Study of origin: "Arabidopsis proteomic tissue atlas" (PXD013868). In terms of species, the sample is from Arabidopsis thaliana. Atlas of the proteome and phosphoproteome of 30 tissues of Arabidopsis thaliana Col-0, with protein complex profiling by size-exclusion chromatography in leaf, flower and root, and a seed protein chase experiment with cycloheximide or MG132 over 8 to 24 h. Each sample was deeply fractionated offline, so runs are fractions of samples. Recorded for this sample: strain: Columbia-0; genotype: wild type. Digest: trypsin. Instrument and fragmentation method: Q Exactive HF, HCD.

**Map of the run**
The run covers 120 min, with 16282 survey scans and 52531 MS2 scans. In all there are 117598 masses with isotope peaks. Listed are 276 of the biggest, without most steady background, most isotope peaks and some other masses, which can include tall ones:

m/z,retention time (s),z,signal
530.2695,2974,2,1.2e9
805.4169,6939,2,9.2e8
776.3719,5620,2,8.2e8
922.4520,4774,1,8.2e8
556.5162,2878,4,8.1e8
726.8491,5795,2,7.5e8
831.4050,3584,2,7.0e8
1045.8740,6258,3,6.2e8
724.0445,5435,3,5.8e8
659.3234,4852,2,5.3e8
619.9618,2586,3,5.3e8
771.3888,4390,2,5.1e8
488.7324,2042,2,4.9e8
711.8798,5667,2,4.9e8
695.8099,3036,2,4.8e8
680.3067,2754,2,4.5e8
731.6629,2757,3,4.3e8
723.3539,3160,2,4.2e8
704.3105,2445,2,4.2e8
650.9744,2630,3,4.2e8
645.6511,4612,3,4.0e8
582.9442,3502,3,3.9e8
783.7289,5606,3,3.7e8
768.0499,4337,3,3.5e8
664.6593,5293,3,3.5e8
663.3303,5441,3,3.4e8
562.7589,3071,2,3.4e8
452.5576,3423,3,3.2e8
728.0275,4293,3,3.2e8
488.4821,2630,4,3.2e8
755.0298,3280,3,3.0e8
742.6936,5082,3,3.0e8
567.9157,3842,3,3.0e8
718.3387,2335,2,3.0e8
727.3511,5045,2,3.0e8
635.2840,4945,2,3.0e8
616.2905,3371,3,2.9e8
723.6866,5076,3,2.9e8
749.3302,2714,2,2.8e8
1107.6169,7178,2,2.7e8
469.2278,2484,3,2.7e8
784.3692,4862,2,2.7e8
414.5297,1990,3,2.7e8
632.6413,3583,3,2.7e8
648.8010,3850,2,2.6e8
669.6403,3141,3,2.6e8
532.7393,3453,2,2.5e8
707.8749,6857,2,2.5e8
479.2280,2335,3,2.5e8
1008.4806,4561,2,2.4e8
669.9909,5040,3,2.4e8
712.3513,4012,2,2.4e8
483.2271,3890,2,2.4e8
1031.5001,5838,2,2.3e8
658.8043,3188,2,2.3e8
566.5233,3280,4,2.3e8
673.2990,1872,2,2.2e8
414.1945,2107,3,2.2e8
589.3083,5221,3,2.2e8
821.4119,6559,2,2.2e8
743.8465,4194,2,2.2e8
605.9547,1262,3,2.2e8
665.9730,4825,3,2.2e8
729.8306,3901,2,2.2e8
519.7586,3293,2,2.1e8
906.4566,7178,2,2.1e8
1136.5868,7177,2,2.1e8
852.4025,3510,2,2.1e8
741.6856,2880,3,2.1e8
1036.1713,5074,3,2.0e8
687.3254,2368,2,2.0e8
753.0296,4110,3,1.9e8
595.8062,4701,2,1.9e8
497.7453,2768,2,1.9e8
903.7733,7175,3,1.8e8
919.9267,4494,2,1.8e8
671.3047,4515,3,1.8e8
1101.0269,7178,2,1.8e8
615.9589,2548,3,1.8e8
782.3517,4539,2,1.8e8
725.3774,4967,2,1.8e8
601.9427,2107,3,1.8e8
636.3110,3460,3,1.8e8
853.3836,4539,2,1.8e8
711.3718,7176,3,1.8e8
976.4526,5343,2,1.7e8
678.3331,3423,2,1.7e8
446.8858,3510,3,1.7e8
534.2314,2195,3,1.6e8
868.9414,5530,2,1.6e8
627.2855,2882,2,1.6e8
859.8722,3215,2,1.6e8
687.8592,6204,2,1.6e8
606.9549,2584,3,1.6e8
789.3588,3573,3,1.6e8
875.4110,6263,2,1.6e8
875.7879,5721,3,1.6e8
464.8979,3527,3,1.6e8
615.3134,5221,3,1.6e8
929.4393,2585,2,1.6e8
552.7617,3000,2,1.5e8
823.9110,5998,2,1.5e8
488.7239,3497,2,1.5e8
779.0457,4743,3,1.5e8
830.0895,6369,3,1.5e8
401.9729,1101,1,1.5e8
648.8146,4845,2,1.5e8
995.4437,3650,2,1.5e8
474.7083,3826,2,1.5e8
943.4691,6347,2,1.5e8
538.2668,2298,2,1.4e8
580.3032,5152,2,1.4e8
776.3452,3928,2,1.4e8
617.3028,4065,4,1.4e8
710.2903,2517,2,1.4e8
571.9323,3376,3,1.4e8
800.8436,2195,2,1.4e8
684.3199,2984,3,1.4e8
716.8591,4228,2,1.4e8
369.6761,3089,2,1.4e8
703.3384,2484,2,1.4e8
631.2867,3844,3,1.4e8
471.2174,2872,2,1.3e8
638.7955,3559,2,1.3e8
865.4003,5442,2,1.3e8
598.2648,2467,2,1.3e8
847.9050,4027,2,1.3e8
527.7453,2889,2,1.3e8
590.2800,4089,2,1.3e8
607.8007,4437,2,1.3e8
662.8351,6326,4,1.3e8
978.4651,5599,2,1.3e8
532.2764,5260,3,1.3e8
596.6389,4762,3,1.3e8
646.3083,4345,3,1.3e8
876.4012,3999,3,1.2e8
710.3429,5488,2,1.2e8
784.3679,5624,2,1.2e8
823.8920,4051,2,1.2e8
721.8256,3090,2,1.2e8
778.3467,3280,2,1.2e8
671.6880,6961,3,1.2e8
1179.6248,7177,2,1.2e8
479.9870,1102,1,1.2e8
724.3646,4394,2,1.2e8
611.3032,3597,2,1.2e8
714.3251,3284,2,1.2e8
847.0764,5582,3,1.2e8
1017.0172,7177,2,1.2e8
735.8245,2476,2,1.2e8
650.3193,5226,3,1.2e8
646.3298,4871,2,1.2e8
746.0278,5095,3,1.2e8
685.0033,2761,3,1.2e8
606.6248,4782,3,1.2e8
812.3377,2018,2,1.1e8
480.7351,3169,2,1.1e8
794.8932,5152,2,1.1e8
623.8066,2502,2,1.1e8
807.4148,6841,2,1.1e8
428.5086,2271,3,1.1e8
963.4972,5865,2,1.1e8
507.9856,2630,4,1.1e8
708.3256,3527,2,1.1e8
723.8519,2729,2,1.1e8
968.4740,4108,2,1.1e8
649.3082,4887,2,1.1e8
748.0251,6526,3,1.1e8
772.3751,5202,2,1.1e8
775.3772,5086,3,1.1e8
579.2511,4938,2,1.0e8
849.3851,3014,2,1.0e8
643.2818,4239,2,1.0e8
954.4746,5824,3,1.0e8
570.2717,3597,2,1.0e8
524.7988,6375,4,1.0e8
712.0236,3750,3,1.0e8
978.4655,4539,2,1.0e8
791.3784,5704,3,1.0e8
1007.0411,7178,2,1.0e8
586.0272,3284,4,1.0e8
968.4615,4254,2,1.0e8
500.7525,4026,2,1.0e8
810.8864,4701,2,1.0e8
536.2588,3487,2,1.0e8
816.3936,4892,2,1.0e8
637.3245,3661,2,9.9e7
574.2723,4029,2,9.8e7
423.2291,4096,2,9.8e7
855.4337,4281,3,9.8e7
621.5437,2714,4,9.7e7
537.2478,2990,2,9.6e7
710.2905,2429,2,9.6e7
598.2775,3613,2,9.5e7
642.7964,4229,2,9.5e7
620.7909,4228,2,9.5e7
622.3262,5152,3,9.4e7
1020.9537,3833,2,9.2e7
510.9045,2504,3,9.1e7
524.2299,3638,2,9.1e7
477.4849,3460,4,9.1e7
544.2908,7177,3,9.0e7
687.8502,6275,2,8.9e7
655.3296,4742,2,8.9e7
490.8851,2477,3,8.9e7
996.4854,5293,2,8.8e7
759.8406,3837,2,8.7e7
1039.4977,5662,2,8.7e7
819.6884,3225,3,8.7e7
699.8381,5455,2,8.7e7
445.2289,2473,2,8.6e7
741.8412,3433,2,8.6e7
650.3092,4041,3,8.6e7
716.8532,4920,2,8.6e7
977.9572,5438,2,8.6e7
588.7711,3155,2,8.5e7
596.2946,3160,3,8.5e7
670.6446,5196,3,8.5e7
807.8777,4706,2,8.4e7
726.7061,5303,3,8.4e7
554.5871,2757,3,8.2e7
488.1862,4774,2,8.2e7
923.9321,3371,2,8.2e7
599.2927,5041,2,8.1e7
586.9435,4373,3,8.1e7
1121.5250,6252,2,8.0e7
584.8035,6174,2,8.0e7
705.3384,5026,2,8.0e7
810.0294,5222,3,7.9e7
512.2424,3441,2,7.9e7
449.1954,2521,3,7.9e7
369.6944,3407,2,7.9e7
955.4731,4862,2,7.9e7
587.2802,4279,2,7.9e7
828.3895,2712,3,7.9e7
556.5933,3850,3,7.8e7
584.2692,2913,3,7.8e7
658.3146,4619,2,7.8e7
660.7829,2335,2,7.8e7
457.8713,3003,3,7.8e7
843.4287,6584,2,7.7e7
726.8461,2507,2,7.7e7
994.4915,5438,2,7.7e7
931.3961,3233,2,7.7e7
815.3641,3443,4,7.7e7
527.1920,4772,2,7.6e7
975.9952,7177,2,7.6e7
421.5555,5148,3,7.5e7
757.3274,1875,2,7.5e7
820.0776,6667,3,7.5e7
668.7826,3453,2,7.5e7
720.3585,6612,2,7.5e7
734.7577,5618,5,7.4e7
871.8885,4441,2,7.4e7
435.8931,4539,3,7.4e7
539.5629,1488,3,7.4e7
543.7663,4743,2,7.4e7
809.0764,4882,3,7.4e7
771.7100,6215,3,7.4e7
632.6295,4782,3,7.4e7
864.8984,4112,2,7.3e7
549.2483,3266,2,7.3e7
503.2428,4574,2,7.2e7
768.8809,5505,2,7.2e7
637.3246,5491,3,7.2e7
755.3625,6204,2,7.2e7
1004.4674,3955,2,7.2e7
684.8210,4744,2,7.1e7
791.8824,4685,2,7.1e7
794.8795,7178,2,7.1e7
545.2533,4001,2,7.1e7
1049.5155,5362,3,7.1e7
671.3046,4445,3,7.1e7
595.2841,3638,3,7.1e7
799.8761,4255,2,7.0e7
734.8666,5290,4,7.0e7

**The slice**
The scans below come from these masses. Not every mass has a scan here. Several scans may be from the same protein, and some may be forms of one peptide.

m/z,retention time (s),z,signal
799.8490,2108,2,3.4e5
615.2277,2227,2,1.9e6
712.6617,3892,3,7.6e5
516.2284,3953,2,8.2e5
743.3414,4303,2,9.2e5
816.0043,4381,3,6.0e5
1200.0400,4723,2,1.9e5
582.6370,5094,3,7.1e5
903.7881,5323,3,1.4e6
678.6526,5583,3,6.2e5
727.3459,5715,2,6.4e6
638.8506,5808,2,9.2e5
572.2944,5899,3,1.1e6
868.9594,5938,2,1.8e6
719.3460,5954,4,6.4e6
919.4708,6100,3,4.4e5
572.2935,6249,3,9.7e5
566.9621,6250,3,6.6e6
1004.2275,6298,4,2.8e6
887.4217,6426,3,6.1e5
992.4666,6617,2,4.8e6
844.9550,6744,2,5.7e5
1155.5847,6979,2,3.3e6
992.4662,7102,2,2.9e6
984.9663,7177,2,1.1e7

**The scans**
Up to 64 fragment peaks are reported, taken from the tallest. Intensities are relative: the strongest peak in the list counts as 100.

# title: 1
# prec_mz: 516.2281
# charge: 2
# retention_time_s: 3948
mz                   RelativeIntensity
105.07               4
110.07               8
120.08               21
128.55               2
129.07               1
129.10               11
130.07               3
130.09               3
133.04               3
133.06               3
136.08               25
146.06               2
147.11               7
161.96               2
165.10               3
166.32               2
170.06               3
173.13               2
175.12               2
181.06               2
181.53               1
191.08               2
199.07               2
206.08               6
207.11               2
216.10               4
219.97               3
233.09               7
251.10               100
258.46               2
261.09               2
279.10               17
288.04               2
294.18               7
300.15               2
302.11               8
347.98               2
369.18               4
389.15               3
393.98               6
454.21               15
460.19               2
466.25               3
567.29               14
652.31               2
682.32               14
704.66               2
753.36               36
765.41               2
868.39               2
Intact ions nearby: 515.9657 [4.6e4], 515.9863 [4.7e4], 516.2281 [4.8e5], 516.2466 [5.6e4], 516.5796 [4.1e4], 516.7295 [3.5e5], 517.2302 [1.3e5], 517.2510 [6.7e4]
Peak labels:
* 120.08 = immonium F
* 129.10 = y1-H2O
* 130.09 = y1-NH3
* 133.04 = immonium C(cam)
* 136.08 = immonium Y
* 147.11 = y1
* 251.10 = a2
* 261.09 = b2-H2O
* 279.10 = b2
* 294.18 = y2
* 300.15 = int(ADI)
* 389.15 = int(DIC(cam))
* 454.21 = y3
* 567.29 = y4
* 682.32 = y5
* 753.36 = y6
Peptide candidates:
1. DYADIC(cam)FK, probability 99%

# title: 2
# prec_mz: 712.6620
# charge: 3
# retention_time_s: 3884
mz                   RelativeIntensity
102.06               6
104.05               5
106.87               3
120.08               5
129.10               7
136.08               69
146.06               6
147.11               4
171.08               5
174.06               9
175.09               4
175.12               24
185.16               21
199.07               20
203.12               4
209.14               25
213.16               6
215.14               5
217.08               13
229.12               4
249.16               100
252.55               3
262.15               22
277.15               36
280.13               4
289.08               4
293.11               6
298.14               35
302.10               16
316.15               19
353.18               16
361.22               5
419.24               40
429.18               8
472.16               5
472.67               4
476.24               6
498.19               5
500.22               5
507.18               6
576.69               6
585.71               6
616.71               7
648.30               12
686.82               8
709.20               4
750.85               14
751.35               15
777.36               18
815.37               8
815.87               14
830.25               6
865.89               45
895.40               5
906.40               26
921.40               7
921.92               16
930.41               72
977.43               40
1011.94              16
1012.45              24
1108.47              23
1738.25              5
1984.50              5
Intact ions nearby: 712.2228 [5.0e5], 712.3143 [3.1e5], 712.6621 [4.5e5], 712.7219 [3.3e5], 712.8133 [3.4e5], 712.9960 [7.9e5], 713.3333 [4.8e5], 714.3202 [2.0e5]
Peak labels:
* 102.06 = immonium E
* 104.05 = immonium M
* 120.08 = immonium F
* 136.08 = immonium Y
* 175.12 = y1
* 249.16 = a2
* 277.15 = b2
* 280.13 = int(PEA-H2O)
* 293.11 = int(YE)
* 298.14 = int(PEA)
* 429.18 = int(PEAM)
* 686.82 = y11++
* 750.85 = y12++
* 751.35 = y12++ isotope
* 815.37 = y13++
* 815.87 = y13++ isotope
* 865.89 = y14++
* 895.40 = y7
* 930.41 = y15++
* 1011.94 = y16++
* 1012.45 = y16++ isotope
Peptide candidates:
1. LYETEQSSFRPEAMYER, probability 99%
Probable second peptide in the scan: ESVMAEENDPFR/2 at m/z 712.31, with b2 217.08, b3 316.15, y3 419.24, y6 777.36, y8 977.43, y9 1108.47

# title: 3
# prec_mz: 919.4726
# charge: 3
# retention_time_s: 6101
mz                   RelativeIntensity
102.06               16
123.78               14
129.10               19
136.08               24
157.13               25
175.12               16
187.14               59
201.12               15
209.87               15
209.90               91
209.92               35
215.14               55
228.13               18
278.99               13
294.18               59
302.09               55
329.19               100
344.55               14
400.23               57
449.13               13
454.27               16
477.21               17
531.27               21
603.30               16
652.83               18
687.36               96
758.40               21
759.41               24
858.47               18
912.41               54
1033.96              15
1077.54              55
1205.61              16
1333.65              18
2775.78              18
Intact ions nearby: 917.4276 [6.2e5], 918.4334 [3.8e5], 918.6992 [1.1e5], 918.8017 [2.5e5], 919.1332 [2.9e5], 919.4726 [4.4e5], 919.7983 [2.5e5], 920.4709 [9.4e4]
Peak labels:
* 102.06 = immonium E
* 136.08 = immonium Y
* 175.12 = y1
* 187.14 = int(TL-CO)
* 201.12 = int(TV)
* 215.14 = int(TL)
* 228.13 = int(LN)
* 329.19 = y3
* 400.23 = y4
* 477.21 = int(QQGY)
* 531.27 = y5
* 603.30 = y12++
* 652.83 = b11-H2O++
* 687.36 = y7
* 758.40 = y8
* 759.41 = y8 isotope
* 912.41 = b7
* 1077.54 = y11
* 1205.61 = y12
* 1333.65 = y13
Peptide candidates:
1. HWMTLNEPLTVVQQGYVAGVMAPGR isolated at M+2, probability 90%

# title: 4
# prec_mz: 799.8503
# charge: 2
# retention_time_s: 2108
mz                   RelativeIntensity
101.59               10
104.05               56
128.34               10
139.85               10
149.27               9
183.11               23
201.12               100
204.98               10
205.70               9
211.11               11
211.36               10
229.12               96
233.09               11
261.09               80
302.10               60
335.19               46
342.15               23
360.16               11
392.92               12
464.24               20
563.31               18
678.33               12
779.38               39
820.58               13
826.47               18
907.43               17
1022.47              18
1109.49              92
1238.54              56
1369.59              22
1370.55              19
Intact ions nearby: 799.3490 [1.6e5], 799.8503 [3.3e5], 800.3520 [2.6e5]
Peak labels:
* 104.05 = immonium M
* 201.12 = a2
* 211.11 = b2-H2O
* 229.12 = b2
* 233.09 = int(ME-CO)
* 261.09 = int(ME)
* 335.19 = y3
* 342.15 = b3-H2O
* 360.16 = b3
* 464.24 = y4
* 563.31 = y5
* 678.33 = y6
* 779.38 = y7
* 907.43 = y8
* 1022.47 = y9
* 1109.49 = y10
* 1238.54 = y11
* 1369.59 = y12
Peptide candidates:
1. EVMESDQTDVESTK isolated at M+1, probability 99%

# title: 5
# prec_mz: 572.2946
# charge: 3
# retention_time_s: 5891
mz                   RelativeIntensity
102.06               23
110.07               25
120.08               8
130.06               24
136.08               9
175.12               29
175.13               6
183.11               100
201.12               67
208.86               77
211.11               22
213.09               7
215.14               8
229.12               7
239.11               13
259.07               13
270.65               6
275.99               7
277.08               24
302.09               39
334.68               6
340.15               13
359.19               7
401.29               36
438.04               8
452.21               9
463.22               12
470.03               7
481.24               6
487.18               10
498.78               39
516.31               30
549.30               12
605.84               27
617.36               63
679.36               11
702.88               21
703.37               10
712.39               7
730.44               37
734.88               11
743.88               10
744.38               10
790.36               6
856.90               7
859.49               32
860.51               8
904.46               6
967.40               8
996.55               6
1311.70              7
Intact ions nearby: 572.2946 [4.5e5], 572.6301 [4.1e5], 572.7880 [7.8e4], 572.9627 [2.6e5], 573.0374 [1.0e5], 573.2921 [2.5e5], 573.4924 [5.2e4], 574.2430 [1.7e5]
Peak labels:
* 102.06 = a1
* 110.07 = immonium H
* 175.12 = y1
* 201.12 = a2
* 211.11 = b2-H2O
* 215.14 = int(LT)
* 229.12 = b2
* 239.11 = int(TH)
* 259.07 = int(EM(ox)-H2O)
* 277.08 = int(EM(ox))
* 340.15 = b3-H2O
* 401.29 = y3
* 481.24 = int(LTHE)
* 487.18 = b4-H2O
* 498.78 = y8++
* 516.31 = y4
* 549.30 = y9++
* 605.84 = y10++
* 617.36 = y5
* 679.36 = y11++
* 730.44 = y6
* 734.88 = y12-H2O++
* 743.88 = y12++
* 859.49 = y7
* 996.55 = y8
Peptide candidates:
1. EVEM(ox)LTHEITDLLR, probability 99%

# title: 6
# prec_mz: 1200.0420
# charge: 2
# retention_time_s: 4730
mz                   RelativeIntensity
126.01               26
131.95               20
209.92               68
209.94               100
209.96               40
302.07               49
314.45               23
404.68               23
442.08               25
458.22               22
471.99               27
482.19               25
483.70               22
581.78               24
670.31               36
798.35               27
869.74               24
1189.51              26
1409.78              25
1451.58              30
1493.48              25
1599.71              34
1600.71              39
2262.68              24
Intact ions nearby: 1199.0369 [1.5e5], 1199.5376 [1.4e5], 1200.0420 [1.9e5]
Peak labels:
* 482.19 = b5-H2O
* 670.31 = b7
* 798.35 = b8
* 1189.51 = y9
* 1599.71 = y13
* 1600.71 = y13 isotope
Peptide candidates:
1. EADPSGIQGPQQFM(ox)FETEVDR isolated at M+2, probability 50%

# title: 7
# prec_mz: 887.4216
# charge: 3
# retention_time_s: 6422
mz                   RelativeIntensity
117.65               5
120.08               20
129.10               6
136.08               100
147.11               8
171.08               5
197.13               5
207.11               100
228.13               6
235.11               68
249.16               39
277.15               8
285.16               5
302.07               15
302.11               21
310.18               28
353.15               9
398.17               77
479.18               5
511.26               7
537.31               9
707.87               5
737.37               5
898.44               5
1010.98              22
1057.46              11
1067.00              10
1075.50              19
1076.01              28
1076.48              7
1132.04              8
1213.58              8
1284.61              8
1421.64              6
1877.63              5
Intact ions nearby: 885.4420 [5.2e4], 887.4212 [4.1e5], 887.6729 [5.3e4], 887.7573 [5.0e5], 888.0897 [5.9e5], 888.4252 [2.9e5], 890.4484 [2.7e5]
Peak labels:
* 120.08 = immonium F
* 129.10 = y1-H2O
* 136.08 = immonium Y
* 147.11 = y1
* 207.11 = a2
* 228.13 = int(LN)
* 235.11 = b2
* 249.16 = int(YI-CO)
* 277.15 = int(YI)
* 285.16 = int(GLN)
* 310.18 = y2
* 398.17 = b3
* 511.26 = b4
* 537.31 = y4
* 1010.98 = y18++
* 1057.46 = y9
* 1067.00 = y19-NH3++
* 1075.50 = y19++
* 1076.01 = y19++ isotope
* 1132.04 = y20++
* 1213.58 = y21++
* 1284.61 = y11
* 1421.64 = y12
Peptide candidates:
1. SFYIEGLNLMAHNLC(cam)SGTDNIYK, probability 90%

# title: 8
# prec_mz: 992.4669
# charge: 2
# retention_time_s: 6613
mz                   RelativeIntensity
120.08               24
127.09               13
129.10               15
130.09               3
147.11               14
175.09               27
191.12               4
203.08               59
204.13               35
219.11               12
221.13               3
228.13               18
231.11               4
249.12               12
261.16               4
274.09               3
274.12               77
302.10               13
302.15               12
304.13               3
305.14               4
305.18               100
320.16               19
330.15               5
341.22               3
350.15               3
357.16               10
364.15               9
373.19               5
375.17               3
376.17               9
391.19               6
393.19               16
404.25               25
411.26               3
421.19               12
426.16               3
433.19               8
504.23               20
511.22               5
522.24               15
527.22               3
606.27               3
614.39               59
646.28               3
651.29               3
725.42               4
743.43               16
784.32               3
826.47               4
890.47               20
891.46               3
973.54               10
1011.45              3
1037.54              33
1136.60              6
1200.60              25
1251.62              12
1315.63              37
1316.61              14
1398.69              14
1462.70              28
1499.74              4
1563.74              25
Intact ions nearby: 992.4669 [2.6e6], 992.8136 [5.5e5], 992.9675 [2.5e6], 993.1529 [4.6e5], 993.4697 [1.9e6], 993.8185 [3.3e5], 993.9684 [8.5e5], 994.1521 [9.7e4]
Peak labels:
* 120.08 = immonium F
* 129.10 = y1-H2O
* 130.09 = y1-NH3
* 147.11 = y1
* 175.09 = a2
* 191.12 = int(AF-CO)
* 203.08 = b2
* 204.13 = y2
* 219.11 = int(AF)
* 221.13 = int(FT-CO)
* 231.11 = int(FT-H2O)
* 249.12 = int(FT)
* 274.12 = b3
* 302.15 = int(AFT-H2O)
* 305.18 = y3
* 320.16 = int(AFT)
* 350.15 = int(MAF)
* 364.15 = int(TFD)
* 393.19 = a4
* 404.25 = y4
* 421.19 = b4
* 426.16 = int(FDY)
* 504.23 = b5-H2O
* 511.22 = int(FTFD)
* 522.24 = b5
* 614.39 = y6
* 725.42 = y7-H2O
* 743.43 = y7
* 826.47 = y8-CH4SO
* 890.47 = y8
* 1037.54 = y9
* 1136.60 = y10-CH4SO
* 1200.60 = y10
* 1251.62 = y11-CH4SO
* 1315.63 = y11
* 1398.69 = y12-CH4SO
* 1462.70 = y12
* 1499.74 = y13-CH4SO
* 1563.74 = y13
Peptide candidates:
1. AMAFTFDYFM(ox)EPLVTGK, probability 99%

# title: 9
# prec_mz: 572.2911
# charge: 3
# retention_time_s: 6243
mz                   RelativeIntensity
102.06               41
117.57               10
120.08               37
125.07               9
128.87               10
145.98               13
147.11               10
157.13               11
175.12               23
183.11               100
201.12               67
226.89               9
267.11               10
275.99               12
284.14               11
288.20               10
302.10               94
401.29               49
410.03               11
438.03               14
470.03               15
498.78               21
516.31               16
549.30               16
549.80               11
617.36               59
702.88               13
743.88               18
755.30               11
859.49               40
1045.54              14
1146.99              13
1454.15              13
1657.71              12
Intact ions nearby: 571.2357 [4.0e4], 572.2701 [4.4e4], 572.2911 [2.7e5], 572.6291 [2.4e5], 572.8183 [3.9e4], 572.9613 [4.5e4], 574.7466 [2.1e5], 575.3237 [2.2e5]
Same precursor as scan 5, but 6 min later. The peaks in common include scan 5's y1, y3, y4, y5, y7, y8++, y9++ and y12++.
Peak labels:
* 102.06 = a1
* 175.12 = y1
* 201.12 = a2
* 267.11 = int(HE)
* 288.20 = y2
* 401.29 = y3
* 498.78 = y8++
* 516.31 = y4
* 549.30 = y9++
* 617.36 = y5
* 743.88 = y12++
* 859.49 = y7
Peptide candidates:
1. EVEM(ox)LTHEITDLLR, probability 90%

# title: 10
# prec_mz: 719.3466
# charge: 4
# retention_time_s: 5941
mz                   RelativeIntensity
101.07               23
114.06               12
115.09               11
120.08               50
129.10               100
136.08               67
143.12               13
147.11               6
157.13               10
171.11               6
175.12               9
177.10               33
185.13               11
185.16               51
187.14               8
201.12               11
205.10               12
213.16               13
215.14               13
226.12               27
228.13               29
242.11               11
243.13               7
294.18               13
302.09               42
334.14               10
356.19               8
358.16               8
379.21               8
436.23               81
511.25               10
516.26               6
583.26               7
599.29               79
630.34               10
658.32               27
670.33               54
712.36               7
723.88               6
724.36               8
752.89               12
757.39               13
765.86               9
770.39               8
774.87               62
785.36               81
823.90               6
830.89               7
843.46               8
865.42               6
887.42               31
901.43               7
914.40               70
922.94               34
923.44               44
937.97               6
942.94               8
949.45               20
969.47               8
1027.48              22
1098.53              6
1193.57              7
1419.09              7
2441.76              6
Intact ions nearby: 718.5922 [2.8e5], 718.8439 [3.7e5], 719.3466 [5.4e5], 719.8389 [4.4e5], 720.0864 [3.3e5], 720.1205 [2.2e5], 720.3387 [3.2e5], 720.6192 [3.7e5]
Peak labels:
* 101.07 = immonium Q
* 120.08 = immonium F
* 136.08 = immonium Y
* 143.12 = a2
* 157.13 = int(AL-CO)
* 171.11 = b2
* 175.12 = y1
* 177.10 = int(GF-CO)
* 185.13 = int(AL)
* 205.10 = int(GF)
* 215.14 = int(LE-CO)
* 226.12 = int(PQ)
* 243.13 = int(LE)
* 358.16 = int(LED)
* 379.21 = y3
* 436.23 = y4
* 599.29 = y5
* 658.32 = b11-NH3++
* 670.33 = y6
* 765.86 = b13-H2O++
* 774.87 = b13++
* 785.36 = y7
* 887.42 = b15++
* 914.40 = y8
* 922.94 = b16++
* 923.44 = b16++ isotope
* 1027.48 = y9
* 1098.53 = y10
Peptide candidates:
1. GIKPFATM(ox)FHWDTPQALEDAYGGFR isolated at M+3, probability 75%
2. GIKPFATMFHW(ox)DTPQALEDAYGGFR isolated at M+3, probability 10%
The fragments leave the site open.

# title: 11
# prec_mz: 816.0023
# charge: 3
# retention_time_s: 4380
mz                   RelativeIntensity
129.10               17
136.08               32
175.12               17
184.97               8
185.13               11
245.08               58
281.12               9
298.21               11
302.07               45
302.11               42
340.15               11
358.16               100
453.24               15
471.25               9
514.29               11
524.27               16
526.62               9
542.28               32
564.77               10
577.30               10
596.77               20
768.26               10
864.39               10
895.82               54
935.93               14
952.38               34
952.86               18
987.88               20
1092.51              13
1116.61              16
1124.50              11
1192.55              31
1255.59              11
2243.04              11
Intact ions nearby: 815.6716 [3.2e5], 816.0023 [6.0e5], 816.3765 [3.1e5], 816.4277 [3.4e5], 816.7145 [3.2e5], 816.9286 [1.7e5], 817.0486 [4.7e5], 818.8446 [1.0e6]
Peak labels:
* 136.08 = immonium Y
* 175.12 = y1
* 185.13 = int(LA)
* 245.08 = b2
* 298.21 = int(LLA)
* 340.15 = b3-H2O
* 358.16 = b3
* 453.24 = b4-H2O
* 471.25 = b4
* 524.27 = b5-H2O
* 542.28 = b5
* 895.82 = y15++
* 952.38 = y16++
* 987.88 = y17++
Peptide candidates:
1. EDLLAIC(cam)SGC(cam)SDGAEHTYC(cam)MR isolated at M+1, probability 90%

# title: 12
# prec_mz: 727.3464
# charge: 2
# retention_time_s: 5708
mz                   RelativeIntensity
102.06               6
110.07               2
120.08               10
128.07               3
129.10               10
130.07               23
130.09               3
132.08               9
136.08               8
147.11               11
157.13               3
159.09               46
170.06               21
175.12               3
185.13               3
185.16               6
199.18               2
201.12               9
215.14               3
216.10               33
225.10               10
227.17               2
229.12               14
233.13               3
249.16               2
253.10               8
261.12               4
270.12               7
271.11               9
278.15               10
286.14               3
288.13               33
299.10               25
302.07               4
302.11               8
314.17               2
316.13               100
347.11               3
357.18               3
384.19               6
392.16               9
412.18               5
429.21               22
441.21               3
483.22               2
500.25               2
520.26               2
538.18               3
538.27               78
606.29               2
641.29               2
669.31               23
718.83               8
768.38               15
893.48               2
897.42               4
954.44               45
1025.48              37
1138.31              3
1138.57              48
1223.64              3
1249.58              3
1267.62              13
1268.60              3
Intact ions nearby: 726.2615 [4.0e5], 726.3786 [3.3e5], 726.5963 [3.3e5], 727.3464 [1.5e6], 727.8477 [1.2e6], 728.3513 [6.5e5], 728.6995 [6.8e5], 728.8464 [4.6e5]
Peak labels:
* 102.06 = immonium E
* 129.10 = y1-H2O
* 130.09 = y1-NH3
* 136.08 = immonium Y
* 147.11 = y1
* 157.13 = int(LA-CO)
* 159.09 = immonium W
* 185.13 = int(LA)
* 201.12 = int(EV-CO)
* 229.12 = int(EV)
* 261.12 = y2-NH3
* 278.15 = y2
* 286.14 = int(GEV)
* 288.13 = a2
* 314.17 = int(ELA)
* 316.13 = b2
* 357.18 = int(AGEV)
* 392.16 = int(MPY)
* 429.21 = b3
* 441.21 = y3
* 500.25 = b4
* 520.26 = y4-H2O
* 538.27 = y4
* 669.31 = y5
* 718.83 = precursor-NH3++
* 768.38 = y6
* 897.42 = y7
* 954.44 = y8
* 1025.48 = y9
* 1138.57 = y10
* 1249.58 = y11-H2O
Peptide candidates:
1. WELAGEVMPYMK, probability 99%

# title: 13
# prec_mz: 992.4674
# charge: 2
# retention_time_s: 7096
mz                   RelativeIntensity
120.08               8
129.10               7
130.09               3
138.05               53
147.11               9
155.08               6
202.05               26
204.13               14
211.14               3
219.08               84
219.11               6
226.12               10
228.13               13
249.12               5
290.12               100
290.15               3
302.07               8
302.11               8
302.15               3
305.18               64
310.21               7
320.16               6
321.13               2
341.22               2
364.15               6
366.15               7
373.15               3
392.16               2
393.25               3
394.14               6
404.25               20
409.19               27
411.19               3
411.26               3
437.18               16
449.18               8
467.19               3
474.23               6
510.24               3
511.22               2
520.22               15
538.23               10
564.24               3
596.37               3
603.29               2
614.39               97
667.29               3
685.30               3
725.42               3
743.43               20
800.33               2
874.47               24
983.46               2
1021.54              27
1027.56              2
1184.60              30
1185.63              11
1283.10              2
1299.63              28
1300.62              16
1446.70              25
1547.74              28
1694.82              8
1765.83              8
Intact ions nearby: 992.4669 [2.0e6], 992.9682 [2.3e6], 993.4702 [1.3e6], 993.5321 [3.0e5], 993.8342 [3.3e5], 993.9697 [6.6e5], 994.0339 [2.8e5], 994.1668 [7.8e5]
Same precursor as scan 8, but 8 min later. A modification may sit on another residue here, which would move the fragments between the two sites. Recurring here: that scan's y1, y2, y3, y4, y6 and y7.
Peak labels:
* 120.08 = immonium F
* 129.10 = y1-H2O
* 130.09 = y1-NH3
* 147.11 = y1
* 155.08 = b2-CH4SO
* 204.13 = y2
* 211.14 = int(PL)
* 219.08 = b2
* 219.11 = int(AF)
* 226.12 = b3-CH4SO
* 249.12 = int(FT)
* 290.12 = b3
* 302.15 = int(AFT-H2O)
* 305.18 = y3
* 310.21 = int(PLV)
* 320.16 = int(AFT)
* 364.15 = int(TFD)
* 366.15 = int(M(ox)AF)
* 404.25 = y4
* 409.19 = a4
* 437.18 = b4
* 467.19 = int(M(ox)AFT)
* 474.23 = b5-CH4SO
* 510.24 = a5
* 520.22 = b5-H2O
* 538.23 = b5
* 596.37 = y6-H2O
* 614.39 = y6
* 667.29 = b6-H2O
* 685.30 = b6
* 725.42 = y7-H2O
* 743.43 = y7
* 800.33 = b7
* 874.47 = y8
* 983.46 = precursor-H2O++
* 1021.54 = y9
* 1184.60 = y10
* 1299.63 = y11
* 1446.70 = y12
* 1547.74 = y13
* 1694.82 = y14
Peptide candidates:
1. AM(ox)AFTFDYFMEPLVTGK, probability 99%

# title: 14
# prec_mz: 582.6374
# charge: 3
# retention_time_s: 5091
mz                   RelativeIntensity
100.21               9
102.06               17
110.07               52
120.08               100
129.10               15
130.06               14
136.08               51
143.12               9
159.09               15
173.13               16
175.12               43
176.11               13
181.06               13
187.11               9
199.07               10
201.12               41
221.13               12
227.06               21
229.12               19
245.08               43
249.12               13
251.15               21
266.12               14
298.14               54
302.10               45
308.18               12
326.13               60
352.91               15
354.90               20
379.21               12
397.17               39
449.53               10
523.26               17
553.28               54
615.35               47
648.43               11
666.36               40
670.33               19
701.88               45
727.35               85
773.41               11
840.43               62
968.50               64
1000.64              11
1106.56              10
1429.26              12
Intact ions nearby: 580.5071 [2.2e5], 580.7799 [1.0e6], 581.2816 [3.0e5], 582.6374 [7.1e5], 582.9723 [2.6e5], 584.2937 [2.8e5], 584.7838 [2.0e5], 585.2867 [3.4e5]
Peak labels:
* 102.06 = a1
* 110.07 = immonium H
* 120.08 = immonium F
* 136.08 = immonium Y
* 175.12 = y1
* 227.06 = b2-H2O
* 245.08 = b2
* 251.15 = int(LH)
* 266.12 = int(HQ)
* 326.13 = b3-H2O
* 379.21 = int(LHQ)
* 397.17 = b4-H2O
* 523.26 = y4
* 553.28 = y9++
* 666.36 = y11++
* 670.33 = y5
* 701.88 = y12++
* 727.35 = y6
* 840.43 = y7
* 968.50 = y8
Peptide candidates:
1. EDVALLHQIGFNAYR, probability 99%

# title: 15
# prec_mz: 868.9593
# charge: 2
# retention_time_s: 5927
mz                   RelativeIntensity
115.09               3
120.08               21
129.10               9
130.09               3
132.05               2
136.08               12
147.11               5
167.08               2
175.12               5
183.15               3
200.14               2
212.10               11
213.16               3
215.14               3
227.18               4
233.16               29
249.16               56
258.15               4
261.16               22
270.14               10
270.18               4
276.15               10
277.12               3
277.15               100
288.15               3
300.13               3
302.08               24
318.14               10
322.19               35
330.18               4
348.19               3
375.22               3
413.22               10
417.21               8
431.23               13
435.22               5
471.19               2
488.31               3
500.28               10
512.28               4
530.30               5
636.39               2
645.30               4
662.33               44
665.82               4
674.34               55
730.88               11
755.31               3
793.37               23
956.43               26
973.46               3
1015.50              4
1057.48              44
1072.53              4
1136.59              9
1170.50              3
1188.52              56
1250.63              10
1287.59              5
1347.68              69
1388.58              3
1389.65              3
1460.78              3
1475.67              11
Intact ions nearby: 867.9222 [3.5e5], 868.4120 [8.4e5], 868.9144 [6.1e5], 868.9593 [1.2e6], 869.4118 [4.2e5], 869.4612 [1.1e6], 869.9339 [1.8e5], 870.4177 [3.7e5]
Peak labels:
* 120.08 = immonium F
* 129.10 = y1-H2O
* 130.09 = y1-NH3
* 136.08 = immonium Y
* 147.11 = y1
* 212.10 = int(PN)
* 213.16 = int(LV)
* 227.18 = int(LI)
* 233.16 = int(LF-CO)
* 249.16 = a2
* 258.15 = y2-H2O
* 261.16 = int(LF)
* 276.15 = y2
* 277.15 = b2
* 375.22 = y3
* 471.19 = int(PNGSD)
* 488.31 = y4
* 665.82 = y12-NH3++
* 674.34 = y12++
* 730.88 = y13++
* 1136.59 = y10
* 1250.63 = y11
* 1347.68 = y12
* 1460.78 = y13
Peptide candidates:
1. YLIPNGSDELFLVEK, probability 99%

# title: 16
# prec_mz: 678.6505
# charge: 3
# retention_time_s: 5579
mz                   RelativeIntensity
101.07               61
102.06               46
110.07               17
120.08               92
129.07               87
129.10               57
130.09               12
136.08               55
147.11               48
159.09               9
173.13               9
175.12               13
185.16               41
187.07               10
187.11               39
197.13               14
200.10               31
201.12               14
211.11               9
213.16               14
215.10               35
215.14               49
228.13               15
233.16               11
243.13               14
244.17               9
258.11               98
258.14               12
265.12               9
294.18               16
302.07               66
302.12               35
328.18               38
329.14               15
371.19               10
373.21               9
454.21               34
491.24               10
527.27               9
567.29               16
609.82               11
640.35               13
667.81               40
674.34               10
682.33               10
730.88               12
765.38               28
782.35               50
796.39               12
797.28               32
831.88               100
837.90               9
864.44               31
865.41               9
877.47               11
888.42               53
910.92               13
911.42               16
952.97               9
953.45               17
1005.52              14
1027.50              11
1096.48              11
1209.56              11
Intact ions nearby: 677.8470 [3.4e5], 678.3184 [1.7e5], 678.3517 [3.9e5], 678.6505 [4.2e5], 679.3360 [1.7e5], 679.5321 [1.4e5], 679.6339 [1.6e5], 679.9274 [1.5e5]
Peak labels:
* 101.07 = a2
* 102.06 = immonium E
* 120.08 = immonium F
* 129.07 = b2
* 129.10 = y1-H2O
* 130.09 = y1-NH3
* 136.08 = immonium Y
* 147.11 = y1
* 185.16 = int(IV-CO)
* 187.07 = int(AD)
* 213.16 = int(IV)
* 215.14 = int(EI-CO)
* 243.13 = int(EI)
* 258.11 = b3
* 294.18 = y2
* 329.14 = int(VND)
* 371.19 = b4
* 454.21 = y3
* 567.29 = y4
* 667.81 = y10++
* 682.33 = y5
* 782.35 = y12++
* 831.88 = y13++
* 888.42 = y14++
Peptide candidates:
1. GAEIVNDFRDYADIC(cam)FK isolated at M+1, probability 99%

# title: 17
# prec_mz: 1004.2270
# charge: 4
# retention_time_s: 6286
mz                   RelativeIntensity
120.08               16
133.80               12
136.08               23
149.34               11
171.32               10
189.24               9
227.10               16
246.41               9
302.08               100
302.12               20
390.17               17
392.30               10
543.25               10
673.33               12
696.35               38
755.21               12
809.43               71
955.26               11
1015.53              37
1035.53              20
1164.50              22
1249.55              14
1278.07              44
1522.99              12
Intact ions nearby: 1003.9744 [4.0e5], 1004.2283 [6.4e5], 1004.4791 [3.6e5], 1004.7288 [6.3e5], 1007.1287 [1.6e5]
Peak labels:
* 120.08 = immonium F
* 136.08 = immonium Y
* 227.10 = int(PE)
* 390.17 = int(PEY)
* 673.33 = b12++
* 696.35 = b7
* 809.43 = b8
* 1015.53 = y9
* 1035.53 = b10
* 1164.50 = y20++
* 1249.55 = y22++
* 1278.07 = y23++
Peptide candidates:
1. ARNPAADIPEYFLGGIDQDQSNDHMELPSPLQC(cam)SVK isolated at M+1, probability 60%

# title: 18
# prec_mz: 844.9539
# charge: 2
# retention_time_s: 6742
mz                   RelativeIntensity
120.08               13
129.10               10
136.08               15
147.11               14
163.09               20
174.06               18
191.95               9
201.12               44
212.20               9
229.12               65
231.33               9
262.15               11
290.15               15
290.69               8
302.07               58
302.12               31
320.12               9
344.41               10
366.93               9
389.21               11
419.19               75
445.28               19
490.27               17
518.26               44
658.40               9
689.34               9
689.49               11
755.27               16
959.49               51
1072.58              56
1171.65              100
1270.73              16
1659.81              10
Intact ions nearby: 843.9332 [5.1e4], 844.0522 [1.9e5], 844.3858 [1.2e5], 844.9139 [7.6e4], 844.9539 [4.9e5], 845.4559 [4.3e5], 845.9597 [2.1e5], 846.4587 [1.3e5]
Peak labels:
* 129.10 = y1-H2O
* 147.11 = y1
* 290.15 = a3
* 419.19 = b4
* 490.27 = a5
* 518.26 = b5
* 1072.58 = y11
* 1171.65 = y12
* 1270.73 = y13
Peptide candidates:
1. MSVTVVGTVEGGRAPTK, probability 85%

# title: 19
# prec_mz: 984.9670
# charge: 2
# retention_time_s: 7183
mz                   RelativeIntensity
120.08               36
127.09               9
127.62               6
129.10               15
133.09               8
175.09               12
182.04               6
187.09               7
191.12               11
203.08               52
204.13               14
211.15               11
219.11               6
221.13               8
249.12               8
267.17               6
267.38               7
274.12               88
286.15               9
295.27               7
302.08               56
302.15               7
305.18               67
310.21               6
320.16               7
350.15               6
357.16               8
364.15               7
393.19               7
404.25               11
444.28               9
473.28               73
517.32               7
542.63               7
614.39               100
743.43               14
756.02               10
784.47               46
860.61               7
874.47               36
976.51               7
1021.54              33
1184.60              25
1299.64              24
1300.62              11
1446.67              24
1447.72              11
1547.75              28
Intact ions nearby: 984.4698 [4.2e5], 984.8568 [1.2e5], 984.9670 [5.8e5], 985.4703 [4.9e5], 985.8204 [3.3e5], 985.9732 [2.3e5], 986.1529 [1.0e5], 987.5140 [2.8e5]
Peak labels:
* 120.08 = immonium F
* 129.10 = y1-H2O
* 175.09 = a2
* 191.12 = int(AF-CO)
* 203.08 = b2
* 204.13 = y2
* 211.15 = int(PL)
* 219.11 = int(AF)
* 221.13 = int(FT-CO)
* 249.12 = int(FT)
* 274.12 = b3
* 305.18 = y3
* 310.21 = int(PLV)
* 320.16 = int(AFT)
* 364.15 = int(TFD)
* 404.25 = y4
* 614.39 = y6
* 743.43 = y7
* 874.47 = y8
* 1021.54 = y9
* 1184.60 = y10
* 1299.64 = y11
* 1547.75 = y13
Peptide candidates:
1. AMAFTFDYFMEPLVTGK isolated at M+1, probability 99%

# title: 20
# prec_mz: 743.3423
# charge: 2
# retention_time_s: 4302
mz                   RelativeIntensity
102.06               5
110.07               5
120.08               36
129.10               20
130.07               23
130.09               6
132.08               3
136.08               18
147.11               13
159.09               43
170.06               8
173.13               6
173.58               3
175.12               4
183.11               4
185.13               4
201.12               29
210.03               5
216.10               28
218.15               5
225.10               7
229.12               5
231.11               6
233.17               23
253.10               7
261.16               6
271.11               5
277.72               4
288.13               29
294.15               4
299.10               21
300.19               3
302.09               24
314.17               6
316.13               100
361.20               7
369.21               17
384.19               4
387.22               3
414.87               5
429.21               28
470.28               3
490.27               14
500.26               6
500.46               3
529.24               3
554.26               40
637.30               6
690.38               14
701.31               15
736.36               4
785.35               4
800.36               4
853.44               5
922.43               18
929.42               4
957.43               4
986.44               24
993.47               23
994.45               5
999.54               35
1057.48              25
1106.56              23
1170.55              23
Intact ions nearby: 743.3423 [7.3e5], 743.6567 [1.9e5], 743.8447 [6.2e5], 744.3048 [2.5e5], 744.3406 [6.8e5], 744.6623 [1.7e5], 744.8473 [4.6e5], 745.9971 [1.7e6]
Relative to scan 12, the neutral mass is about 31.99 Da heavier. Shared peaks include scan 12's b2, b3 and y1. Shifted by that mass: scan 12's y5 to 701.31, y6 to 800.36, y7 to 929.42, y8 to 986.44, y9 to 1057.48.
Peak labels:
* 102.06 = immonium E
* 129.10 = y1-H2O
* 130.09 = y1-NH3
* 136.08 = immonium Y
* 147.11 = y1
* 159.09 = immonium W
* 201.12 = int(EV-CO)
* 229.12 = int(EV)
* 288.13 = a2
* 294.15 = y2
* 314.17 = int(ELA)
* 316.13 = b2
* 429.21 = b3
* 490.27 = y4-CH4SO
* 529.24 = y9++
* 554.26 = y4
* 637.30 = y5-CH4SO
* 701.31 = y5
* 800.36 = y6
* 922.43 = y8-CH4SO
* 929.42 = y7
* 986.44 = y8
* 993.47 = y9-CH4SO
* 1057.48 = y9
* 1106.56 = y10-CH4SO
* 1170.55 = y10
Peptide candidates:
1. WELAGEVM(ox)PYM(ox)K, probability 99%

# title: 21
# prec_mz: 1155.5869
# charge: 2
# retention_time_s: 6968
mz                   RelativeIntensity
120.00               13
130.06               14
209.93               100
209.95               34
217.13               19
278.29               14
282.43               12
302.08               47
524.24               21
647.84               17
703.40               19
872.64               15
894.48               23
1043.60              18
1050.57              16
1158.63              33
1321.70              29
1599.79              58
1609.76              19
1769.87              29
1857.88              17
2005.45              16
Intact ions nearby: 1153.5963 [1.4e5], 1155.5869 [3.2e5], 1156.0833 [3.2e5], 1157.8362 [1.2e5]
Peak labels:
* 524.24 = b6-NH3
* 703.40 = y6
* 1043.60 = y9
* 1158.63 = y10
* 1321.70 = y11
* 1599.79 = y13
Peptide candidates:
1. GGINQAGIDYYN(deam)NLINELLSK, probability 80%
2. GGINQAGIDYYNN(deam)LINELLSK, probability 10%
The fragments leave the site open.

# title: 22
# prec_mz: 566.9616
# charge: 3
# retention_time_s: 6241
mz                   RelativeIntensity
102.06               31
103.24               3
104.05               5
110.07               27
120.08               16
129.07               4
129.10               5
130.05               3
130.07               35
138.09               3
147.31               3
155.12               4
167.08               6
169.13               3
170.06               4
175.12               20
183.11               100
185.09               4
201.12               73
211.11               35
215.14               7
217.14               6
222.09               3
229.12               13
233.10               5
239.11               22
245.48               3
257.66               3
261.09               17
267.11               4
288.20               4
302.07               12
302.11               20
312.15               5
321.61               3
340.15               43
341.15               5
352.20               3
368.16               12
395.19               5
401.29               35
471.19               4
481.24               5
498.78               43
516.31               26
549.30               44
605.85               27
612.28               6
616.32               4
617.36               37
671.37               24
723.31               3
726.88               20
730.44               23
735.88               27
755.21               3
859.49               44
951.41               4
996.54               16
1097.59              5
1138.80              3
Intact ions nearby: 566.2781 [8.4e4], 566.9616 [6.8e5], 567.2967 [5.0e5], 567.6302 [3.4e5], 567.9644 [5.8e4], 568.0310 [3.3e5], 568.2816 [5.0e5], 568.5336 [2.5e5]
Relative to scan 9, the neutral mass is about 15.99 Da lighter. The peaks in common include that scan's y1, y2, y3, y4, y5, y7, y8++ and y9++. Shifted by that mass, divided by the ion's charge: that scan's y12++ to 735.88.
Peak labels:
* 102.06 = a1
* 104.05 = immonium M
* 110.07 = immonium H
* 175.12 = y1
* 201.12 = a2
* 211.11 = b2-H2O
* 215.14 = int(LT)
* 229.12 = b2
* 233.10 = int(EM-CO)
* 239.11 = int(TH)
* 261.09 = int(EM)
* 267.11 = int(HE)
* 288.20 = y2
* 340.15 = b3-H2O
* 352.20 = int(LTH)
* 368.16 = int(THE)
* 401.29 = y3
* 471.19 = b4-H2O
* 481.24 = int(LTHE)
* 498.78 = y8++
* 516.31 = y4
* 549.30 = y9++
* 605.85 = y10++
* 617.36 = y5
* 671.37 = y11++
* 726.88 = y12-H2O++
* 730.44 = y6
* 735.88 = y12++
* 859.49 = y7
* 951.41 = b8-H2O
* 996.54 = y8
* 1097.59 = y9
Peptide candidates:
1. EVEMLTHEITDLLR, probability 99%

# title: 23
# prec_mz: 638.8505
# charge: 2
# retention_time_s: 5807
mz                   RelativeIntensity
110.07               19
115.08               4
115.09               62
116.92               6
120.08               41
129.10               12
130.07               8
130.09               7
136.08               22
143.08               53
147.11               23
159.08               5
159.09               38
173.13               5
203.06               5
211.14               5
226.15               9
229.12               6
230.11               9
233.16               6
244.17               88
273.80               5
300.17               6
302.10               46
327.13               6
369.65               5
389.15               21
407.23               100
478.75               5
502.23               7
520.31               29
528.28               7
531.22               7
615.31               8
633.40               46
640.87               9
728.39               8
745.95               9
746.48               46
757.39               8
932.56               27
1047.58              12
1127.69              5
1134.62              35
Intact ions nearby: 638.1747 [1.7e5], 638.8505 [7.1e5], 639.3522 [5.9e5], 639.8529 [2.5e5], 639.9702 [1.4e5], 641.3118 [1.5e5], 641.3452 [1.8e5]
Peak labels:
* 115.09 = a2
* 129.10 = y1-H2O
* 130.09 = y1-NH3
* 136.08 = immonium Y
* 143.08 = b2
* 147.11 = y1
* 159.09 = immonium W
* 203.06 = int(SD)
* 226.15 = y2-H2O
* 230.11 = b3
* 244.17 = y2
* 300.17 = int(WL)
* 327.13 = b4-H2O
* 389.15 = int(SDW)
* 407.23 = y3
* 502.23 = int(SDWL)
* 520.31 = y4
* 531.22 = b5
* 633.40 = y5
* 746.48 = y6
* 757.39 = b7
* 932.56 = y7
* 1047.58 = y8
* 1134.62 = y9
Peptide candidates:
1. AASDWLLIYPK, probability 99%

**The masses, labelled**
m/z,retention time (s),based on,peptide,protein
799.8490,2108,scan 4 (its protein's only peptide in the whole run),EVMESDQTDVESTK isolated at M+1,FRS1 (rests on one peptide)
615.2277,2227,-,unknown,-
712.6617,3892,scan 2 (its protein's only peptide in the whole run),LYETEQSSFRPEAMYER,FRS1 (rests on one peptide)
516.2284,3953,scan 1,DYADIC(cam)FK,BGLU15 (or a close relative)
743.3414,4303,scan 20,WELAGEVM(ox)PYM(ox)K,TWD40-1
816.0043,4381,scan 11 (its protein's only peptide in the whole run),EDLLAIC(cam)SGC(cam)SDGAEHTYC(cam)MR isolated at M+1,hypothetical protein (A0A7G2FF25) (rests on one peptide)
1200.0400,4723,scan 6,EADPSGIQGPQQFM(ox)FETEVDR isolated at M+2 (uncertain),"TWD40-1, if the peptide is right"
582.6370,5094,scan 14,EDVALLHQIGFNAYR,BGLU15
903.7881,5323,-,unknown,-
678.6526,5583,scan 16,GAEIVNDFRDYADIC(cam)FK isolated at M+1,BGLU15 (or a close relative)
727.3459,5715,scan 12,WELAGEVMPYMK,TWD40-1
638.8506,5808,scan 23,AASDWLLIYPK,BGLU15 (or a close relative)
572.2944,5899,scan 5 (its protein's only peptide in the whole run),EVEM(ox)LTHEITDLLR,SYP42 (rests on one peptide)
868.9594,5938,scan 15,YLIPNGSDELFLVEK,At1g64840
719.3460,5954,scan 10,GIKPFATM(ox)FHWDTPQALEDAYGGFR isolated at M+3 (site uncertain),BGLU15
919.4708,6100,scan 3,HWMTLNEPLTVVQQGYVAGVMAPGR isolated at M+2,BGLU15 (or a close relative)
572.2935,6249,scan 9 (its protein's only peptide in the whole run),EVEM(ox)LTHEITDLLR,SYP42 (rests on one peptide)
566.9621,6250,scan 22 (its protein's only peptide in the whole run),EVEMLTHEITDLLR,SYP42 (rests on one peptide)
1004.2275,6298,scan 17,ARNPAADIPEYFLGGIDQDQSNDHMELPSPLQC(cam)SVK isolated at M+1 (uncertain),"At1g64840, if the peptide is right"
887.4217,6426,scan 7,SFYIEGLNLMAHNLC(cam)SGTDNIYK,TWD40-1
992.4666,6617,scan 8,AMAFTFDYFM(ox)EPLVTGK,BGLU15 (or a close relative)
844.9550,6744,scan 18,MSVTVVGTVEGGRAPTK,TWD40-1
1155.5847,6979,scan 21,GGINQAGIDYYN(deam)NLINELLSK (site uncertain),BGLU15 (or a close relative)
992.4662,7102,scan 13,AM(ox)AFTFDYFMEPLVTGK,BGLU15 (or a close relative)
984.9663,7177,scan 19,AMAFTFDYFMEPLVTGK isolated at M+1,BGLU15 (or a close relative)

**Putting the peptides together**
- Scans 1, 3, 8, 10, 13, 14, 16, 19, 21 and 23: 8 peptides of Beta-glucosidase 15 (BGLU15, O64879). These scans cover residues 94-108, 124-186, 194-218, 291-307 and 381-391 of its 506 residues. 6 of the peptides could also come from a close relative.
- Scans 2 and 4: 2 peptides of Protein FAR1-RELATED SEQUENCE 1 (FRS1, Q5UBY2). These scans cover residues 497-510 and 662-678 of its 687 residues.
- Scans 7, 12, 18 and 20: 3 peptides of Transducin/WD40 repeat-like superfamily protein (TWD40-1, F4J0P2). These scans cover residues 134-150, 473-495 and 1031-1042 of its 1614 residues. Scan 6 may belong here too.